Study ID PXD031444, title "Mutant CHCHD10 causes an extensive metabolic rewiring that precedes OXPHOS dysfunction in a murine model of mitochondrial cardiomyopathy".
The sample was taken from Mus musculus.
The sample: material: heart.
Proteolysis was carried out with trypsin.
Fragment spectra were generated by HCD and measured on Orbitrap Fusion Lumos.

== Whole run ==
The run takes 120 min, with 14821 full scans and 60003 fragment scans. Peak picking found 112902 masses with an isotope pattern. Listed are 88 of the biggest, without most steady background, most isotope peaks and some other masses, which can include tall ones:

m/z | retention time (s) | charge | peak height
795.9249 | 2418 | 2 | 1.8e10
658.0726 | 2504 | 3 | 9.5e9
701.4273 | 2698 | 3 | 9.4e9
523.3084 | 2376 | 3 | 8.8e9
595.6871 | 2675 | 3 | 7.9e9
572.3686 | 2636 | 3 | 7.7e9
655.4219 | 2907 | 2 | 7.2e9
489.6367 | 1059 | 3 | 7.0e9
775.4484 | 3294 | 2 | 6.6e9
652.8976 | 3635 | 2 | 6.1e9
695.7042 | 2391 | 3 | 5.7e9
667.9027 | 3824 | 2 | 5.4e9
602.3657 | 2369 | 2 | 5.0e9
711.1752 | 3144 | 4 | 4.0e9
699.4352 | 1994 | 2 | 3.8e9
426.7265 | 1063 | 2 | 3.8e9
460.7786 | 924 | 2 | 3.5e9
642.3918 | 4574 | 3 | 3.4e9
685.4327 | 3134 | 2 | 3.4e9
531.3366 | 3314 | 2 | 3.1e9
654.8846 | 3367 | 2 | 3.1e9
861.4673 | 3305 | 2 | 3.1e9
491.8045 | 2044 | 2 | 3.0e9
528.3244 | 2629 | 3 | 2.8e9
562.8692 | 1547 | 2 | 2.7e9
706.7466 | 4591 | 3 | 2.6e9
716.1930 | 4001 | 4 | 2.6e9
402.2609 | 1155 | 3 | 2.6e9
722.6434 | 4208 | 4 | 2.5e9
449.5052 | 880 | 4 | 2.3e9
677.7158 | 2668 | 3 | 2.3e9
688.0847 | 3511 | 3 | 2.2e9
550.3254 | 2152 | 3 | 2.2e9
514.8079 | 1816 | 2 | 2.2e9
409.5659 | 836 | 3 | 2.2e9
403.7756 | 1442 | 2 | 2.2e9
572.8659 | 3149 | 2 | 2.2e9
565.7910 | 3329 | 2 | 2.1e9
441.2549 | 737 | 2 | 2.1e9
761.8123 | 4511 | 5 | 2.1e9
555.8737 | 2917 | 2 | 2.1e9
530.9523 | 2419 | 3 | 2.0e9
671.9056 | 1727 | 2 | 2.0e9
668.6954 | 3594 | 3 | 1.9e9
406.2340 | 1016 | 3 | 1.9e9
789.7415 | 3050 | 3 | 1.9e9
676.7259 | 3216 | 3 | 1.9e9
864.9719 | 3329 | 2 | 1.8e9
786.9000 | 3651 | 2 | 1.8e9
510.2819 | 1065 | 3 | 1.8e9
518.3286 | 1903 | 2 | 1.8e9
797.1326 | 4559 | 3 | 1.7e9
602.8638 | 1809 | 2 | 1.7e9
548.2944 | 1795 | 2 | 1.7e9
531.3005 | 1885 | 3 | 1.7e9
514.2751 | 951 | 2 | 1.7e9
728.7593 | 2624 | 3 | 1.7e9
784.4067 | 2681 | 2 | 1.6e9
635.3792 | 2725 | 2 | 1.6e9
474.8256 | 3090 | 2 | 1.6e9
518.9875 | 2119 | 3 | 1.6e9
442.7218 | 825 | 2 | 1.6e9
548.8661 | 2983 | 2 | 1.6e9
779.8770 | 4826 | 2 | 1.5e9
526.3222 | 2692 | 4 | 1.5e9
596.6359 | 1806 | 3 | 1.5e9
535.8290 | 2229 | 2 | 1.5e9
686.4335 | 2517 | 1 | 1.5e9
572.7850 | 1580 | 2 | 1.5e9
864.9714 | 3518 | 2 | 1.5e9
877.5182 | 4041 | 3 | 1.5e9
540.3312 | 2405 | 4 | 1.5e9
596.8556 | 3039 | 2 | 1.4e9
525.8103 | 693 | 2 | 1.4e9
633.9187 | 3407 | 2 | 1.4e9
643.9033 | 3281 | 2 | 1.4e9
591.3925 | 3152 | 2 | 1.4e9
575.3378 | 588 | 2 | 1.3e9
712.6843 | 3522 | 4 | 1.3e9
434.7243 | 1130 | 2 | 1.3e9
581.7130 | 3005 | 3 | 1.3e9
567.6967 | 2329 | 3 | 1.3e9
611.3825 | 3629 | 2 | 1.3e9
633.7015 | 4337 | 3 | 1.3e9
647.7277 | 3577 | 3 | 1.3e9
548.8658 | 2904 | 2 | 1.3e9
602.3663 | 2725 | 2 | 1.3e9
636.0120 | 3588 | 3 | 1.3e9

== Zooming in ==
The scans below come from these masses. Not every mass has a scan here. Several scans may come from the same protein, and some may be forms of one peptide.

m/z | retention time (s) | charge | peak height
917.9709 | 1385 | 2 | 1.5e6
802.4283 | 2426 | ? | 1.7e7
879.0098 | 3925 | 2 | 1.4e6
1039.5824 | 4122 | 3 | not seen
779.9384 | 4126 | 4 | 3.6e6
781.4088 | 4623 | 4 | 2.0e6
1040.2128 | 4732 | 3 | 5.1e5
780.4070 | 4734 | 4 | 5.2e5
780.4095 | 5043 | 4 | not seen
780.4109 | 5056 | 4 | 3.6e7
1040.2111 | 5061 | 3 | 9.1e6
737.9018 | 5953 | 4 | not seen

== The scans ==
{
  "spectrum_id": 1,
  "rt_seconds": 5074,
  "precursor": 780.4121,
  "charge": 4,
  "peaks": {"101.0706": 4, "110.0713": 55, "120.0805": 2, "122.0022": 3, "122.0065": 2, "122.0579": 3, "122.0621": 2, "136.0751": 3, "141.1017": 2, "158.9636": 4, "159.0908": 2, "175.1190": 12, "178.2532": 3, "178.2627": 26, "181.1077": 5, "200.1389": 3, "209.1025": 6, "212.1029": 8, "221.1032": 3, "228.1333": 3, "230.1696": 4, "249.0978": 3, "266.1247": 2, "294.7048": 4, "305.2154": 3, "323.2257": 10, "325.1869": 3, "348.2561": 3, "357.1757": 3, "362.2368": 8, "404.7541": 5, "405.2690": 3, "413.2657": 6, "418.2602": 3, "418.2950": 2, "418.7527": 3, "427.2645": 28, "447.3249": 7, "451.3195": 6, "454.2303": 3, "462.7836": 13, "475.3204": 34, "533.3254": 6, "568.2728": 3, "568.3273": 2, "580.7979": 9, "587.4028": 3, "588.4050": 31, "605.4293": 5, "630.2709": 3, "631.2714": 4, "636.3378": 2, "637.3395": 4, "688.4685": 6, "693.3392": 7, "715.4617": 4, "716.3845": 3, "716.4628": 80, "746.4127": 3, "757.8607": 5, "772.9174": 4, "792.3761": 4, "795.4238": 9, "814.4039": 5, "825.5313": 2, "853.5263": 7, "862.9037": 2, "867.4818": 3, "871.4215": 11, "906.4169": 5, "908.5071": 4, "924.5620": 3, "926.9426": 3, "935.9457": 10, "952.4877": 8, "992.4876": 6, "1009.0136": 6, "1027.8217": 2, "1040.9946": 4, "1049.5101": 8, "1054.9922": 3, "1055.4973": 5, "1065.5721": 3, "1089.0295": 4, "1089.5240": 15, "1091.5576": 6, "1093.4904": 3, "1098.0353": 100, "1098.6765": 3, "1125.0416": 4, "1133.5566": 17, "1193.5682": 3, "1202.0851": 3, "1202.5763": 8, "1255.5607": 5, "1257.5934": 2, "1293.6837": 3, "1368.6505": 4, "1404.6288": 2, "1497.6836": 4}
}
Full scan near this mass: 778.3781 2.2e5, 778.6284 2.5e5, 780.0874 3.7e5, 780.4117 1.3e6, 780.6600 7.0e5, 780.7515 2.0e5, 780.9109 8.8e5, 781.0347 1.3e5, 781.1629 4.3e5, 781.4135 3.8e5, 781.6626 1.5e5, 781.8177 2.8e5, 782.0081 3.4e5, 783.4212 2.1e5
Peak labels: {"101.0706": "Imm-Q", "110.0713": "Imm-H", "136.0751": "Imm-Y", "159.0908": "Imm-W", "175.1190": "y1", "181.1077": "int(HA-CO)", "200.1389": "int(NL-CO)", "209.1025": "int(HA)", "212.1029": "int(PN)", "228.1333": "int(NL)", "266.1247": "int(QH)", "305.2154": "intact tag", "325.1869": "int(PNL)", "357.1757": "int(NLE)", "362.2368": "b1", "418.2602": "b5-H2O(2+)", "418.7527": "b5-NH3(2+)", "427.2645": "b5(2+)", "447.3249": "a2", "454.2303": "int(PNLE)", "462.7836": "b6(2+)", "475.3204": "b2", "568.2728": "int(PNLEN)", "568.3273": "b8(2+)", "588.4050": "b3", "688.4685": "a4", "693.3392": "y10(2+)", "716.4628": "b4", "746.4127": "b11(2+)", "757.8607": "y11(2+)", "792.3761": "y6-NH3", "814.4039": "y12(2+)", "825.5313": "a5", "853.5263": "b5", "862.9037": "y13-NH3(2+)", "867.4818": "b13(2+)", "871.4215": "y13(2+)", "906.4169": "y7-NH3", "924.5620": "b6", "926.9426": "y14-H2O(2+)", "935.9457": "y14(2+)", "992.4876": "y15(2+)", "1040.9946": "y16-NH3(2+)", "1049.5101": "y16(2+)", "1089.0295": "y17-H2O(2+)", "1089.5240": "y17-NH3(2+)", "1098.0353": "y17(2+)", "1125.0416": "y18-NH3(2+)", "1133.5566": "y18(2+)", "1193.5682": "y19-NH3(2+)", "1202.0851": "y19(2+)", "1202.5763": "y19(2+) isotope", "1255.5607": "y9-NH3", "1257.5934": "y20-NH3(2+)", "1368.6505": "y10-NH3", "1497.6836": "y11-NH3"}
Candidate: (tmtpro)-GIIQHAPNLENIELYWNSYNNRR [0.99]
Source protein: Protein NDRG2 (Ndrg2, Q9QYG0)

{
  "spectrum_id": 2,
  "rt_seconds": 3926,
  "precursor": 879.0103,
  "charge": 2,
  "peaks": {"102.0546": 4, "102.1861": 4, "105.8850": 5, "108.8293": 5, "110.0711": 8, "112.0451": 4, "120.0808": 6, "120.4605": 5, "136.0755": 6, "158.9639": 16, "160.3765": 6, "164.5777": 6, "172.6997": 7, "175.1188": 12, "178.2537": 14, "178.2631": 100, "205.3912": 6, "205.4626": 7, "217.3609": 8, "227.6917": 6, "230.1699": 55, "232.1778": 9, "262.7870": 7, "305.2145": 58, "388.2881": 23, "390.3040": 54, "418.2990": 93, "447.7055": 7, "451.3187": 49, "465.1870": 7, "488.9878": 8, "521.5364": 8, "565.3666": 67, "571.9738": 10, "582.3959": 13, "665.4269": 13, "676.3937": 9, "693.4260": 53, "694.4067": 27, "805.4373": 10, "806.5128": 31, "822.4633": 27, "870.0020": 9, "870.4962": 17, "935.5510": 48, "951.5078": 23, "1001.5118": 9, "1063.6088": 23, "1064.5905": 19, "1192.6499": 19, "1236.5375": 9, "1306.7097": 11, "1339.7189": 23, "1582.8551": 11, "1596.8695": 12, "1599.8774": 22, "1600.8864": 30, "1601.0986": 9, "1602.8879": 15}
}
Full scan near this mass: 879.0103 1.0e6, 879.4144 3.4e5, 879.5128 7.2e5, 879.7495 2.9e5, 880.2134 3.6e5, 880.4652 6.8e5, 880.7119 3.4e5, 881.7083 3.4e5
Peak labels: {"102.0546": "Imm-E", "120.0808": "Imm-F", "305.2145": "intact tag", "390.3040": "a1", "418.2990": "b1", "451.3187": "y1", "565.3666": "b2", "665.4269": "a3", "676.3937": "b3-NH3", "693.4260": "b3", "694.4067": "y3", "805.4373": "y4-NH3", "806.5128": "b4", "822.4633": "y4", "870.0020": "p-H2O(2+)", "870.4962": "p-NH3(2+)", "935.5510": "b5", "951.5078": "y5", "1063.6088": "b6", "1064.5905": "y6", "1192.6499": "b7", "1339.7189": "y8"}
Candidate: (tmtpro)-IFQLEQENK(tmtpro) [0.99]
Source protein: FGFR1 oncogene partner 2 homolog (Fgfr1op2, Q9CRA9)

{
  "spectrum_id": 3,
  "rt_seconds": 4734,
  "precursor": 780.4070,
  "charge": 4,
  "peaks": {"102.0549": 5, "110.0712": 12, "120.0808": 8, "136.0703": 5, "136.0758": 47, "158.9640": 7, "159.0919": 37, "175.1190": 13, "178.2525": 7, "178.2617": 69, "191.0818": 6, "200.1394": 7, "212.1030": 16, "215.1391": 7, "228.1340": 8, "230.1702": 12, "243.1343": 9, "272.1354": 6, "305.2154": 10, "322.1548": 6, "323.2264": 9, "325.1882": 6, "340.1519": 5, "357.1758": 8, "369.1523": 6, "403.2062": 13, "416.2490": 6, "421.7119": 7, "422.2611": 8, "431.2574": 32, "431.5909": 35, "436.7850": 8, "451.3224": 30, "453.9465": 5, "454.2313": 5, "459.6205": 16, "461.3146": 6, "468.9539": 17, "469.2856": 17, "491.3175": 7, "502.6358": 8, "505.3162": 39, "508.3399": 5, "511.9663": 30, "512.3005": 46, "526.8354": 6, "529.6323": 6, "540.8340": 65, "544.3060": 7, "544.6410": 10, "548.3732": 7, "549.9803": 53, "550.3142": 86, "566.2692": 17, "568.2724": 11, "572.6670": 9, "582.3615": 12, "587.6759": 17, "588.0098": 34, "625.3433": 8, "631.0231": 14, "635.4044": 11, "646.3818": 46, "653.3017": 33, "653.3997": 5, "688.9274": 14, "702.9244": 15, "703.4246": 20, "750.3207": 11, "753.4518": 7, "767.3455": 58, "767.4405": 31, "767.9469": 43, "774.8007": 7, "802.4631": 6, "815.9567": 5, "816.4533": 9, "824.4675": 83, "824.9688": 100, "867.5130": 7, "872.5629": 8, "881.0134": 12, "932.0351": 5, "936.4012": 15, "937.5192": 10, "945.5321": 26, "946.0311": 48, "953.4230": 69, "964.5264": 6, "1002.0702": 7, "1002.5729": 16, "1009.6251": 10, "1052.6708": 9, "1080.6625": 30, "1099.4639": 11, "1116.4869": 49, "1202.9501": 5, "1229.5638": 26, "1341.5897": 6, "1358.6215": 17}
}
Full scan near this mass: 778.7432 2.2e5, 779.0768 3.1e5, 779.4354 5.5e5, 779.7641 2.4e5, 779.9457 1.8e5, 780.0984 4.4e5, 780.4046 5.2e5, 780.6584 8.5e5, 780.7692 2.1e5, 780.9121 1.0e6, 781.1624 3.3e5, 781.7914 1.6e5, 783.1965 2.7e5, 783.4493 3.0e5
Peak labels: {"102.0549": "Imm-E", "110.0712": "Imm-H", "136.0758": "Imm-Y", "159.0919": "Imm-W", "175.1190": "y1", "200.1394": "int(NL-CO)", "212.1030": "int(PN)", "215.1391": "int(LE-CO)", "228.1340": "int(NL)", "243.1343": "int(LE)", "272.1354": "y2-NH3", "305.2154": "intact tag", "325.1882": "int(PNL)", "357.1758": "int(NLE)", "403.2062": "y3", "431.2574": "b9(3+)", "431.5909": "b9(3+) isotope", "436.7850": "b5(2+)", "454.2313": "int(PNLE)", "461.3146": "b1", "468.9539": "b10(3+)", "469.2856": "b10(3+) isotope", "505.3162": "b6(2+)", "511.9663": "b11(3+)", "512.3005": "b11(3+) isotope", "540.8340": "b7(2+)", "549.9803": "b12(3+)", "550.3142": "b12(3+) isotope", "566.2692": "y4", "568.2724": "int(PNLEN)", "587.6759": "b13(3+)", "588.0098": "b13(3+) isotope", "646.3818": "b9(2+)", "653.3017": "y5", "702.9244": "b10(2+)", "703.4246": "b10(2+) isotope", "750.3207": "y6-NH3", "767.3455": "y6", "767.4405": "b11(2+)", "767.9469": "b11(2+) isotope", "815.9567": "b12-NH3(2+)", "816.4533": "b12-NH3(2+) isotope", "824.4675": "b12(2+)", "824.9688": "b12(2+) isotope", "872.5629": "b5", "881.0134": "b13(2+)", "936.4012": "y7-NH3", "945.5321": "b14(2+)", "946.0311": "b14(2+) isotope", "953.4230": "y7", "1002.0702": "b15(2+)", "1002.5729": "b15(2+) isotope", "1009.6251": "b6", "1052.6708": "a7", "1080.6625": "b7", "1099.4639": "y8-NH3", "1116.4869": "y8", "1229.5638": "y9", "1341.5897": "y10-NH3", "1358.6215": "y10"}
Candidate: (tmtpro)-RGIIQHAPNLENIELYWNSYNNR [0.99]
Source protein: Protein NDRG2 (Ndrg2, Q9QYG0)

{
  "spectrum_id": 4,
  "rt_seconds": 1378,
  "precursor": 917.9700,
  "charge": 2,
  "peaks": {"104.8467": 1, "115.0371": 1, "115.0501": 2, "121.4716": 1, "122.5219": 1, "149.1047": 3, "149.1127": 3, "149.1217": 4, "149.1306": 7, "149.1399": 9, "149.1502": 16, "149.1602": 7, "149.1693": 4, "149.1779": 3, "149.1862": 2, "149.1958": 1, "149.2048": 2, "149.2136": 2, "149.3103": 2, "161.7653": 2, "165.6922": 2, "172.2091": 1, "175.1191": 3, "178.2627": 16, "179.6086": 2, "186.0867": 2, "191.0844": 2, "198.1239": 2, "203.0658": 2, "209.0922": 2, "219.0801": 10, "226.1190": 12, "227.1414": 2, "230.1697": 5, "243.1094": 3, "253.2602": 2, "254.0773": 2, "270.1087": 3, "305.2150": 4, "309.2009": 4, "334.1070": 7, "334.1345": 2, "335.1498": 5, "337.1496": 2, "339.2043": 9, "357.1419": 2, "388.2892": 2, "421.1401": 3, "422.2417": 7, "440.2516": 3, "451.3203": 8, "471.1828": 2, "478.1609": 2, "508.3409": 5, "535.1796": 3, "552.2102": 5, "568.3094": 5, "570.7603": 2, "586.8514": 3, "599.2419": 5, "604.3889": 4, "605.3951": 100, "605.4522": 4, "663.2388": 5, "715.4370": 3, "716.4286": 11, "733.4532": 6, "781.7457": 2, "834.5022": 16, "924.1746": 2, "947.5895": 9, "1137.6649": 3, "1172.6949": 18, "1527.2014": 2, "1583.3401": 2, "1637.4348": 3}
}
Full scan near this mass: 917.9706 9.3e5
Peak labels: {"115.0501": "int(GG)", "186.0867": "int(GQ)", "191.0844": "a2", "198.1239": "int(QP-CO)", "203.0658": "int(DS)", "219.0801": "b2", "226.1190": "int(QP)", "243.1094": "int(GGQ)", "270.1087": "b3-CH4SO", "305.2150": "intact tag", "334.1070": "b3", "339.2043": "int(PQL)", "357.1419": "b4-CH4SO", "421.1401": "b4", "440.2516": "int(PQLT)", "451.3203": "y1", "471.1828": "b6-CH4SO", "478.1609": "b5", "508.3409": "y2", "535.1796": "b6", "568.3094": "int(PQLTQ)", "586.8514": "y8(2+)", "599.2419": "b7-CH4SO", "605.3951": "y3", "663.2388": "b7", "716.4286": "y4-NH3", "733.4532": "y4", "834.5022": "y5", "947.5895": "y6", "1172.6949": "y8"}
Candidate: M(ox)ADSGGQPQLTQPGK(tmtpro) [0.99]
Source protein: Protein NDRG2 (Ndrg2, Q9QYG0)

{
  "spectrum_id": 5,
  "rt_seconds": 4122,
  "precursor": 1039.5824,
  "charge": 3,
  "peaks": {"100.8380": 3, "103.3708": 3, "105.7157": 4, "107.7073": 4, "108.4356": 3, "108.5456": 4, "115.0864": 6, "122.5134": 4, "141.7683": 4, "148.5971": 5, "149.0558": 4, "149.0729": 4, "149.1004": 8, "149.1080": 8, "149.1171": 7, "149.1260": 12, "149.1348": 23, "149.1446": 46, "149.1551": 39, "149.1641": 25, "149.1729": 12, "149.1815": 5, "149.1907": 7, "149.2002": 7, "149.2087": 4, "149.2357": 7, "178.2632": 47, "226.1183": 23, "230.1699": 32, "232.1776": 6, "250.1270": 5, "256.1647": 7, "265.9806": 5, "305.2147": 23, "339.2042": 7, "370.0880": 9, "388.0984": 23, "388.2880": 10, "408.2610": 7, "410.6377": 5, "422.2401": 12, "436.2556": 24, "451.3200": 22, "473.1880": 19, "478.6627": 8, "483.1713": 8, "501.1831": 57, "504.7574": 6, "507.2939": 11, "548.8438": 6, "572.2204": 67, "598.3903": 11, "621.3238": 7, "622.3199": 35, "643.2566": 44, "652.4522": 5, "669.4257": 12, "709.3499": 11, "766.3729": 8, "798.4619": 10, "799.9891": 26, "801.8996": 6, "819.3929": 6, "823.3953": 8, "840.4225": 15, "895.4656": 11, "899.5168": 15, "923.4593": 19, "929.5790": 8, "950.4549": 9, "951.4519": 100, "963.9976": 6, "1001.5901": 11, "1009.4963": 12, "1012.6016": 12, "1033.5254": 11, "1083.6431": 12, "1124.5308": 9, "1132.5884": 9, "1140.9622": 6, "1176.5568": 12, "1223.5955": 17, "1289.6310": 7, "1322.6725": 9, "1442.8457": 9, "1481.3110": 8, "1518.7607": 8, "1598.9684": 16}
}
Peak labels: {"305.2147": "intact tag", "339.2042": "int(PQL)", "408.2610": "a1", "436.2556": "b1", "451.3200": "y1", "507.2939": "b2", "598.3903": "y2", "622.3199": "b3", "669.4257": "y3", "709.3499": "b4", "766.3729": "b5", "798.4619": "y4", "799.9891": "y9(2+)", "823.3953": "b6", "899.5168": "y5", "923.4593": "a7", "951.4519": "b7", "1012.6016": "y6", "1083.6431": "y14(2+)", "1176.5568": "b9", "1518.7607": "b12", "1598.9684": "y9"}
Candidate: (tmtpro)-MADSGGQPQLTQPGK(tmtpro)LTEAFK(tmtpro) [0.99]
Source protein: Protein NDRG2 (Ndrg2, Q9QYG0)

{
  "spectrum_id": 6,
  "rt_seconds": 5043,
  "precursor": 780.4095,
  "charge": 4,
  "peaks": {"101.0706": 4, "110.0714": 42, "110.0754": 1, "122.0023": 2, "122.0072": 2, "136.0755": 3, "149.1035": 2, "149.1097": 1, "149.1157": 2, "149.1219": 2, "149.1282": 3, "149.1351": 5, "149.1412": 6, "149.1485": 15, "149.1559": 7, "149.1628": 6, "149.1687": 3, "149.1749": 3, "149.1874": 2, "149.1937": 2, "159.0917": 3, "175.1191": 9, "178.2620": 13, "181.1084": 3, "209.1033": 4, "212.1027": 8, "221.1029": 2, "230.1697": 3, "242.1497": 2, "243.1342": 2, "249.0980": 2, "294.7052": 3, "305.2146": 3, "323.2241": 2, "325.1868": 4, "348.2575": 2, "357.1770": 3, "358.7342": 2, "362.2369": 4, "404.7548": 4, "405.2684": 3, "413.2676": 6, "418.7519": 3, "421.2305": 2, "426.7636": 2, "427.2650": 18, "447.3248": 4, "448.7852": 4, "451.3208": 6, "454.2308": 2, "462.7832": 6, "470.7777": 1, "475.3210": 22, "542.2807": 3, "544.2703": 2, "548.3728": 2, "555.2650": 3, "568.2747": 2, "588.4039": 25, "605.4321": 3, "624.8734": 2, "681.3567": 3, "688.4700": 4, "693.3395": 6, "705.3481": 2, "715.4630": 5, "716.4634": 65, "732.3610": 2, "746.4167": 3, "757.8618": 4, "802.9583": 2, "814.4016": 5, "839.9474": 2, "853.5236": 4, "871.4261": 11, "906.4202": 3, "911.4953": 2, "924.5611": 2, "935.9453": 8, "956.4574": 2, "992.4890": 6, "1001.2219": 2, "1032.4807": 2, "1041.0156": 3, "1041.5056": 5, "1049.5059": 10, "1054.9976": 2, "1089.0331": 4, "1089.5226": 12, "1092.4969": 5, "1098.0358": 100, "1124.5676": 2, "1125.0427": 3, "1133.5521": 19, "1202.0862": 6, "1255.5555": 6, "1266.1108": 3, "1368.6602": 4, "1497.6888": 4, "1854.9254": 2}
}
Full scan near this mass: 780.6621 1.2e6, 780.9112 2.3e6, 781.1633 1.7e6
Same precursor as scan 1. Shared peaks include scan 1's y12(2+), y13(2+), y14(2+), y15(2+), y16(2+), y17(2+), y18(2+) and y19(2+).
Peak labels: {"101.0706": "Imm-Q", "110.0714": "Imm-H", "136.0755": "Imm-Y", "159.0917": "Imm-W", "175.1191": "y1", "181.1084": "int(HA-CO)", "209.1033": "int(HA)", "212.1027": "int(PN)", "242.1497": "int(IQ)", "243.1342": "int(LE)", "305.2146": "intact tag", "325.1868": "int(PNL)", "357.1770": "int(NLE)", "362.2369": "b1", "418.7519": "b5-NH3(2+)", "427.2650": "b5(2+)", "447.3248": "a2", "454.2308": "int(PNLE)", "462.7832": "b6(2+)", "475.3210": "b2", "542.2807": "y4-NH3", "555.2650": "y8(2+)", "568.2747": "int(PNLEN)", "588.4039": "b3", "624.8734": "b9(2+)", "681.3567": "int(PNLENI)", "688.4700": "a4", "693.3395": "y10(2+)", "705.3481": "y5-NH3", "716.4634": "b4", "732.3610": "y17(3+)", "746.4167": "b11(2+)", "757.8618": "y11(2+)", "802.9583": "b12(2+)", "814.4016": "y12(2+)", "853.5236": "b5", "871.4261": "y13(2+)", "906.4202": "y7-NH3", "924.5611": "b6", "935.9453": "y14(2+)", "992.4890": "y15(2+)", "1049.5059": "y16(2+)", "1089.0331": "y17-H2O(2+)", "1089.5226": "y17-NH3(2+)", "1092.4969": "y8-NH3", "1098.0358": "y17(2+)", "1125.0427": "y18-NH3(2+)", "1133.5521": "y18(2+)", "1202.0862": "y19(2+)", "1255.5555": "y9-NH3", "1266.1108": "y20(2+)", "1497.6888": "y11-NH3"}
Candidate: (tmtpro)-GIIQHAPNLENIELYWNSYNNRR [0.99]
Source protein: Protein NDRG2 (Ndrg2, Q9QYG0)

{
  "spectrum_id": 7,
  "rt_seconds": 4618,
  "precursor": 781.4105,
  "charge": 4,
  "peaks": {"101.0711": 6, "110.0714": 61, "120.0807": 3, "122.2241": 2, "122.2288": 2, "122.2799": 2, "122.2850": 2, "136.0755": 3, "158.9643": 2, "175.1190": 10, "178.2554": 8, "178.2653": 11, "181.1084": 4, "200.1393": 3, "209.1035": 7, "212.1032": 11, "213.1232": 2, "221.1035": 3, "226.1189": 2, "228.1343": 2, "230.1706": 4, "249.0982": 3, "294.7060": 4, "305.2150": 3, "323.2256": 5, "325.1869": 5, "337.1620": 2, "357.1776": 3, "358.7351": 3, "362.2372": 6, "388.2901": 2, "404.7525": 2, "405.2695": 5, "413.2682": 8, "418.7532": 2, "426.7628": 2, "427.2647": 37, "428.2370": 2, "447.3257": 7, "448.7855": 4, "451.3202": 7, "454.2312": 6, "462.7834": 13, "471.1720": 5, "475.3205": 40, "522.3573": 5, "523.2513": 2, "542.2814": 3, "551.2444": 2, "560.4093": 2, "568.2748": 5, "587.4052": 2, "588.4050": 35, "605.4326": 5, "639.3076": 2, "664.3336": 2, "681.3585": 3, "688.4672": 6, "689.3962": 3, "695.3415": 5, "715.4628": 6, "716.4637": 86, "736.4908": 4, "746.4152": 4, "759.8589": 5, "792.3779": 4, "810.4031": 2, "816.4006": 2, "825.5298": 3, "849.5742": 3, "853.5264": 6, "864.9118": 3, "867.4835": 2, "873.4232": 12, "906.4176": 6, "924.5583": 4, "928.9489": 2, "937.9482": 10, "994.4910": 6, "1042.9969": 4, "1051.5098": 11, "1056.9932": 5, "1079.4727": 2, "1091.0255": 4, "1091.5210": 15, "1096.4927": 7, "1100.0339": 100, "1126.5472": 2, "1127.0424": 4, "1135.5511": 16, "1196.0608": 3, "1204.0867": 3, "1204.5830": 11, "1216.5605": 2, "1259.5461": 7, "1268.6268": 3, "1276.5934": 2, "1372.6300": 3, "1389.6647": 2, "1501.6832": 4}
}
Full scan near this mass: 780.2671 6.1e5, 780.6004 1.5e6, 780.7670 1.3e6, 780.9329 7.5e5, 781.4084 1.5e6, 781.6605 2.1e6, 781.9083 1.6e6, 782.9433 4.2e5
Relative to scan 1, the neutral mass is about 3.99 Da heavier. The peaks in common include that scan's b4, b5, b5(2+), b6, b6(2+), b11(2+), b13(2+) and y1. Shifted by that mass, divided by the ion's charge: that scan's y10(2+) to 695.3415, y11(2+) to 759.8589, y12(2+) to 816.4006, y13(2+) to 873.4232, y14(2+) to 937.9482.
Peak labels: {"101.0711": "Imm-Q", "110.0714": "Imm-H", "136.0755": "Imm-Y", "175.1190": "y1", "181.1084": "int(HA-CO)", "200.1393": "int(NL-CO)", "209.1035": "int(HA)", "212.1032": "int(PN)", "228.1343": "int(NL)", "305.2150": "intact tag", "325.1869": "int(PNL)", "337.1620": "int(QHA)", "357.1776": "int(NLE)", "362.2372": "b1", "418.7532": "b5-NH3(2+)", "427.2647": "b5(2+)", "428.2370": "y3-NH3", "447.3257": "a2", "454.2312": "int(PNLE)", "462.7834": "b6(2+)", "475.3205": "b2", "542.2814": "y4-NH3", "560.4093": "a3", "568.2748": "int(PNLEN)", "588.4050": "b3", "681.3585": "int(PNLENI)", "688.4672": "a4", "689.3962": "b10(2+)", "695.3415": "y10(2+)", "716.4637": "b4", "746.4152": "b11(2+)", "759.8589": "y11(2+)", "792.3779": "y6-NH3", "816.4006": "y12(2+)", "825.5298": "a5", "853.5264": "b5", "864.9118": "y13-NH3(2+)", "867.4835": "b13(2+)", "873.4232": "y13(2+)", "906.4176": "y7-NH3", "924.5583": "b6", "928.9489": "y14-H2O(2+)", "937.9482": "y14(2+)", "994.4910": "y15(2+)", "1042.9969": "y16-NH3(2+)", "1051.5098": "y16(2+)", "1091.0255": "y17-H2O(2+)", "1091.5210": "y17-NH3(2+)", "1096.4927": "y8-NH3", "1100.0339": "y17(2+)", "1126.5472": "y18-H2O(2+)", "1127.0424": "y18-NH3(2+)", "1135.5511": "y18(2+)", "1204.0867": "y19(2+)", "1259.5461": "y9-NH3", "1276.5934": "y9", "1372.6300": "y10-NH3", "1389.6647": "y10", "1501.6832": "y11-NH3"}
Candidate: (tmtpro)-GIIQHAPNLENIELYW(kyn)NSYNNRR [0.90]
Source protein: Protein NDRG2 (Ndrg2, Q9QYG0)

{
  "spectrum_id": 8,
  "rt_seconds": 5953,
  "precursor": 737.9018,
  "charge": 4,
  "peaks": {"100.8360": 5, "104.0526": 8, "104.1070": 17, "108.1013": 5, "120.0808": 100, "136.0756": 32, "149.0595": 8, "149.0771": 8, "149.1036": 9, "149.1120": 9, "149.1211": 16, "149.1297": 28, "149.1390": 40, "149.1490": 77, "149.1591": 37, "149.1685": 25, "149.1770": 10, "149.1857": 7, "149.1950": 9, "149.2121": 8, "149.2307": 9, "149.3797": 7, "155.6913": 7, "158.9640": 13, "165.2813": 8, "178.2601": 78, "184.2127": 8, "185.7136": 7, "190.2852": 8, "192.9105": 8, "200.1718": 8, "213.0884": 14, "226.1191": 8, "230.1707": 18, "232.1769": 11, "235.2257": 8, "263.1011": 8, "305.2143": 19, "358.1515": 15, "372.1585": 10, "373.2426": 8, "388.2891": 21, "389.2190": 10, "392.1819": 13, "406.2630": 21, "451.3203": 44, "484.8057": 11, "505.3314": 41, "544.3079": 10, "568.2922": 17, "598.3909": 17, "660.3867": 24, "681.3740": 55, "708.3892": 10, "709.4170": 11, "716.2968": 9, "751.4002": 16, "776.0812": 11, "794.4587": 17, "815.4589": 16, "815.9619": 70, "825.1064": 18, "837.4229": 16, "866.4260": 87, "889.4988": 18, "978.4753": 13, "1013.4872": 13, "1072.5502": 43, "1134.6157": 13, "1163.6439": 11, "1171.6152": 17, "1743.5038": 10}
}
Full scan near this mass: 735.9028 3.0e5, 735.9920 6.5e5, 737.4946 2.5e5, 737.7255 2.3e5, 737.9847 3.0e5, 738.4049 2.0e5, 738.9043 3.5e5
Peak labels: {"120.0808": "Imm-F", "136.0756": "Imm-Y", "305.2143": "intact tag", "358.1515": "b3", "392.1819": "int(LYD)", "451.3203": "y1", "544.3079": "y8(3+)", "568.2922": "b5", "598.3909": "y2", "660.3867": "y5(2+)", "681.3740": "b6", "709.4170": "y3-H2O", "794.4587": "b7", "815.9619": "y8(2+)", "889.4988": "y9(2+)", "1072.5502": "b9", "1134.6157": "y13(2+)", "1171.6152": "b10"}
Candidate: HGYPLILYDVFPDVC(cam)K(tmtpro)EFK(tmtpro) [0.99]
Source protein: 3-hydroxyisobutyrate dehydrogenase, mitochondrial (Hibadh, Q99L13)

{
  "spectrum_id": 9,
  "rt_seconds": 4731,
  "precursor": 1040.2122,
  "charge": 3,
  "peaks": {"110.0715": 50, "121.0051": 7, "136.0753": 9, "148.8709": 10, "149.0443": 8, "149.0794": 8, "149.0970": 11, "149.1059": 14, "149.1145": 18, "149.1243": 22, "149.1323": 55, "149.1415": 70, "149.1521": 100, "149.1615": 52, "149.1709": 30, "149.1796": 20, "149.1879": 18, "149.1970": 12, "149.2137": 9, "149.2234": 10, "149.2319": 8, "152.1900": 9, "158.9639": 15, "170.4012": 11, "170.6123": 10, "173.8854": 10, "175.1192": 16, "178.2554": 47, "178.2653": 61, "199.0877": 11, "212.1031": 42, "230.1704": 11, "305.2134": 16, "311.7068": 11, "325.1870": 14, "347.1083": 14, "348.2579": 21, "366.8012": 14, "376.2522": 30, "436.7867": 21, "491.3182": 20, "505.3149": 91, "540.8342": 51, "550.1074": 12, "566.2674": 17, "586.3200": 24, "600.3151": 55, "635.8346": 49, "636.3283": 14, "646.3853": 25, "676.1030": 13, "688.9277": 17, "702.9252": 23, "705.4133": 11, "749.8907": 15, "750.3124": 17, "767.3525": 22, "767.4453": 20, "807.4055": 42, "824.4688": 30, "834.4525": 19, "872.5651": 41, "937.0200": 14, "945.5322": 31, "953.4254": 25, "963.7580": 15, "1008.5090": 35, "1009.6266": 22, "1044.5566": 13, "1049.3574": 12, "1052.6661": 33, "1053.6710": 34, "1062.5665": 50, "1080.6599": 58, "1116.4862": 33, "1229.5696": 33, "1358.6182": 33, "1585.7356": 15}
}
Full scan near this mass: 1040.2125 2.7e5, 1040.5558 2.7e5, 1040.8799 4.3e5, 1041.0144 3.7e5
The same neutral mass as scan 3, in a different charge state and at about the same time. Shared peaks include that scan's b14(2+), y1, y4, y6, y7, y8, y9 and y10.
Peak labels: {"110.0715": "Imm-H", "136.0753": "Imm-Y", "175.1192": "y1", "305.2134": "intact tag", "325.1870": "int(PNL)", "436.7867": "b5(2+)", "505.3149": "b6(2+)", "540.8342": "b7(2+)", "566.2674": "y4", "646.3853": "b9(2+)", "702.9252": "b10(2+)", "750.3124": "y6-NH3", "767.3525": "y6", "767.4453": "b11(2+)", "824.4688": "b12(2+)", "872.5651": "b5", "937.0200": "b14-NH3(2+)", "945.5322": "b14(2+)", "953.4254": "y7", "1009.6266": "b6", "1052.6661": "a7", "1053.6710": "a7 isotope", "1080.6599": "b7", "1116.4862": "y8", "1229.5696": "y9", "1358.6182": "y10", "1585.7356": "y12"}
Candidate: (tmtpro)-RGIIQHAPNLENIELYWNSYNNR [0.99]
Source protein: Protein NDRG2 (Ndrg2, Q9QYG0)

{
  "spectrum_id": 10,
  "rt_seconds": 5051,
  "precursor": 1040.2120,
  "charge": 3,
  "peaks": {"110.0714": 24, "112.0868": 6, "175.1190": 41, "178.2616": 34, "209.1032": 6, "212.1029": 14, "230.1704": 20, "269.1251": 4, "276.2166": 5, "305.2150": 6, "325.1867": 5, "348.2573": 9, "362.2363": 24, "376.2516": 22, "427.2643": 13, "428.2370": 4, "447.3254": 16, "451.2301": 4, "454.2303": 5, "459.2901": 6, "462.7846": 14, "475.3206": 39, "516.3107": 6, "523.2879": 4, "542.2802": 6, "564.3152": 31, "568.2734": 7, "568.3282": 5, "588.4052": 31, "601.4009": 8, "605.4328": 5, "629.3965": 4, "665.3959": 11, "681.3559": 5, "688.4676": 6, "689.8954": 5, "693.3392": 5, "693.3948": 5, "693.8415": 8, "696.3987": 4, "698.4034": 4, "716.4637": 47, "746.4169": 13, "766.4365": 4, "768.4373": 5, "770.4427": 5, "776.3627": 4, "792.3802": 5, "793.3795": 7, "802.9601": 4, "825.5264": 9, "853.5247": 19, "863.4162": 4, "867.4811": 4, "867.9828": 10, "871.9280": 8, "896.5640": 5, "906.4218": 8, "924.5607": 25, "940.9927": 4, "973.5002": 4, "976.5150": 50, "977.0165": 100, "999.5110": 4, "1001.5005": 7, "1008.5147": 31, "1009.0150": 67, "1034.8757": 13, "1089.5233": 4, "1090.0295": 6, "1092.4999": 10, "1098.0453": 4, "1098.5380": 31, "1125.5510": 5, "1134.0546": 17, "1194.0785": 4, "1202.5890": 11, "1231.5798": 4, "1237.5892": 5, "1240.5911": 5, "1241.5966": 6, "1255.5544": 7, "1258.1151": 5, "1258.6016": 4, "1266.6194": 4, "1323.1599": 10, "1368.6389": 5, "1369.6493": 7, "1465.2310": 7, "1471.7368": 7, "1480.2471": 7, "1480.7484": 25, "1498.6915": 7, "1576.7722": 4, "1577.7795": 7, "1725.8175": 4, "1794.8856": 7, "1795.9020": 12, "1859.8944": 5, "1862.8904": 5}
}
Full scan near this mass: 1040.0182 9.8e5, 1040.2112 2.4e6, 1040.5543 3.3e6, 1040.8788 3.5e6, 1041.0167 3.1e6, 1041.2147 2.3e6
The same neutral mass as scan 1, at another charge and at about the same time. The peaks in common include scan 1's b6, b6(2+), b8(2+), b11(2+), b13(2+), y1, y10(2+) and y17(2+).
Peak labels: {"110.0714": "Imm-H", "112.0868": "Imm-R-NH3", "175.1190": "y1", "305.2150": "intact tag", "325.1867": "int(PNL)", "362.2363": "b1", "427.2643": "b5(2+)", "428.2370": "y3-NH3", "447.3254": "a2", "454.2303": "int(PNLE)", "462.7846": "b6(2+)", "475.3206": "b2", "542.2802": "y4-NH3", "568.2734": "int(PNLEN)", "568.3282": "b8(2+)", "588.4052": "b3", "681.3559": "int(PNLENI)", "688.4676": "a4", "693.3392": "y10(2+)", "693.8415": "y10(2+) isotope", "716.4637": "b4", "746.4169": "b11(2+)", "792.3802": "y6-NH3", "802.9601": "b12(2+)", "825.5264": "a5", "853.5247": "b5", "867.4811": "b13(2+)", "896.5640": "a6", "906.4218": "y7-NH3", "924.5607": "b6", "1089.5233": "y17-NH3(2+)", "1090.0295": "y17-NH3(2+) isotope", "1092.4999": "y8-NH3", "1098.0453": "y17(2+)", "1255.5544": "y9-NH3", "1368.6389": "y10-NH3", "1369.6493": "y10-NH3 isotope"}
Candidate: (tmtpro)-GIIQHAPNLENIELYWNSYNNRR [0.99]
Source protein: Protein NDRG2 (Ndrg2, Q9QYG0)

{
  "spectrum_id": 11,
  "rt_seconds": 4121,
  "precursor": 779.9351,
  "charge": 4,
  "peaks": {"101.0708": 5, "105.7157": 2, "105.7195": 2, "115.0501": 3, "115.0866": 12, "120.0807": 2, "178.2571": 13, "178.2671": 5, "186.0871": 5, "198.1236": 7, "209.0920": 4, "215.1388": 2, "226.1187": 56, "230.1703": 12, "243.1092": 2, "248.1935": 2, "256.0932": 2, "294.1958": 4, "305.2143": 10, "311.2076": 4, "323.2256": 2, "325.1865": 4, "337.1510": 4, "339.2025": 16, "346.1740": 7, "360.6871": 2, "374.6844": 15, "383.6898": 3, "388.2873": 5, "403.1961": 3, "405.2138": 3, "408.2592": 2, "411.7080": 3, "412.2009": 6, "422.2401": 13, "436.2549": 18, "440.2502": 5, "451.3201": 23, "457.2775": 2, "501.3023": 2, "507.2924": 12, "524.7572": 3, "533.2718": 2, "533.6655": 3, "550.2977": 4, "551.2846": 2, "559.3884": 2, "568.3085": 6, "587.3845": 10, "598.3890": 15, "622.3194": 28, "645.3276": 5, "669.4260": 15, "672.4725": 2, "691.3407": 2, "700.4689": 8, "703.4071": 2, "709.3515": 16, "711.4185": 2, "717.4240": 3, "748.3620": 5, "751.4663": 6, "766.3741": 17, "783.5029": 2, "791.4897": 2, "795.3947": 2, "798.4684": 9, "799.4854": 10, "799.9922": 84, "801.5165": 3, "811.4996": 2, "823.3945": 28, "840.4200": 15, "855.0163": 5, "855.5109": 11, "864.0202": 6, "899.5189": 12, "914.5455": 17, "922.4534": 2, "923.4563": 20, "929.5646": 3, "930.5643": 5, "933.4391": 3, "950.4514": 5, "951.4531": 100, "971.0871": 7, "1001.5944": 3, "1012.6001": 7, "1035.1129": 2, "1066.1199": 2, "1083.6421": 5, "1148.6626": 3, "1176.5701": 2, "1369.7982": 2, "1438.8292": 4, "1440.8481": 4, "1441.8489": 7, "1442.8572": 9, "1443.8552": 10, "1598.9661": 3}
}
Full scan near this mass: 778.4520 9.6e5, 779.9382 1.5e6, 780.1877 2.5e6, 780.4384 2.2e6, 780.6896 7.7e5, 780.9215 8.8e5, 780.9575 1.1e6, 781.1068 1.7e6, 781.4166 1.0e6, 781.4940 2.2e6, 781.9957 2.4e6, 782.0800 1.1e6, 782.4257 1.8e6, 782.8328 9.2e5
The same neutral mass as scan 5, in a different charge state and at about the same time. Shared peaks include scan 5's y2, y3, y4, y5, y6, y9, y9(2+) and y14(2+).
Peak labels: {"101.0708": "Imm-Q", "115.0501": "int(GG)", "120.0807": "Imm-F", "186.0871": "int(GQ)", "198.1236": "int(QP-CO)", "215.1388": "int(LT)", "226.1187": "int(QP)", "243.1092": "int(GGQ)", "305.2143": "intact tag", "339.2025": "int(PQL)", "408.2592": "a1", "436.2549": "b1", "440.2502": "int(PQLT)", "451.3201": "y1", "507.2924": "b2", "533.6655": "y9(3+)", "568.3085": "int(PQLTQ)", "587.3845": "int(PGK(tmtpro))", "598.3890": "y2", "622.3194": "b3", "669.4260": "y3", "691.3407": "b4-H2O", "700.4689": "int(PGK(tmtpro)L)", "709.3515": "b4", "748.3620": "b5-H2O", "751.4663": "y8(2+)", "766.3741": "b5", "795.3947": "a6", "798.4684": "y4", "799.9922": "y9(2+)", "801.5165": "int(PGK(tmtpro)LT)", "823.3945": "b6", "855.0163": "y10-H2O(2+)", "855.5109": "y10-NH3(2+)", "864.0202": "y10(2+)", "899.5189": "y5", "914.5455": "y11(2+)", "923.4563": "a7", "930.5643": "int(PGK(tmtpro)LTE)", "933.4391": "b7-H2O", "951.4531": "b7", "971.0871": "y12(2+)", "1012.6001": "y6", "1035.1129": "y13(2+)", "1083.6421": "y14(2+)", "1176.5701": "b9", "1598.9661": "y9"}
Candidate: (tmtpro)-MADSGGQPQLTQPGK(tmtpro)LTEAFK(tmtpro) [0.99]
Source protein: Protein NDRG2 (Ndrg2, Q9QYG0)

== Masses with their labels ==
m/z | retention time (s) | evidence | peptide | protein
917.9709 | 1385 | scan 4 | M(ox)ADSGGQPQLTQPGK(tmtpro) | Ndrg2
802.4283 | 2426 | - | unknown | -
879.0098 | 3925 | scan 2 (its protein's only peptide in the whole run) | (tmtpro)-IFQLEQENK(tmtpro) | Fgfr1op2 (rests on one peptide)
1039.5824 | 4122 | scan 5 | (tmtpro)-MADSGGQPQLTQPGK(tmtpro)LTEAFK(tmtpro) | Ndrg2
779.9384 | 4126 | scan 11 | (tmtpro)-MADSGGQPQLTQPGK(tmtpro)LTEAFK(tmtpro) | Ndrg2
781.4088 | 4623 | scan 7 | (tmtpro)-GIIQHAPNLENIELYW(kyn)NSYNNRR | Ndrg2
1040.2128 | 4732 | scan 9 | (tmtpro)-RGIIQHAPNLENIELYWNSYNNR | Ndrg2
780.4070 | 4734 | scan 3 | (tmtpro)-RGIIQHAPNLENIELYWNSYNNR | Ndrg2
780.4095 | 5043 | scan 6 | (tmtpro)-GIIQHAPNLENIELYWNSYNNRR | Ndrg2
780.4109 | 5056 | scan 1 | (tmtpro)-GIIQHAPNLENIELYWNSYNNRR | Ndrg2
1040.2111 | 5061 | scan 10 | (tmtpro)-GIIQHAPNLENIELYWNSYNNRR | Ndrg2
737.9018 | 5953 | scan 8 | HGYPLILYDVFPDVC(cam)K(tmtpro)EFK(tmtpro) | Hibadh

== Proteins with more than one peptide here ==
- Scans 1, 3, 4, 5, 6, 7, 9, 10 and 11: 4 peptides of Protein NDRG2 (Ndrg2, Q9QYG0). These scans cover residues 218-241 and 288-308 of its 371 residues.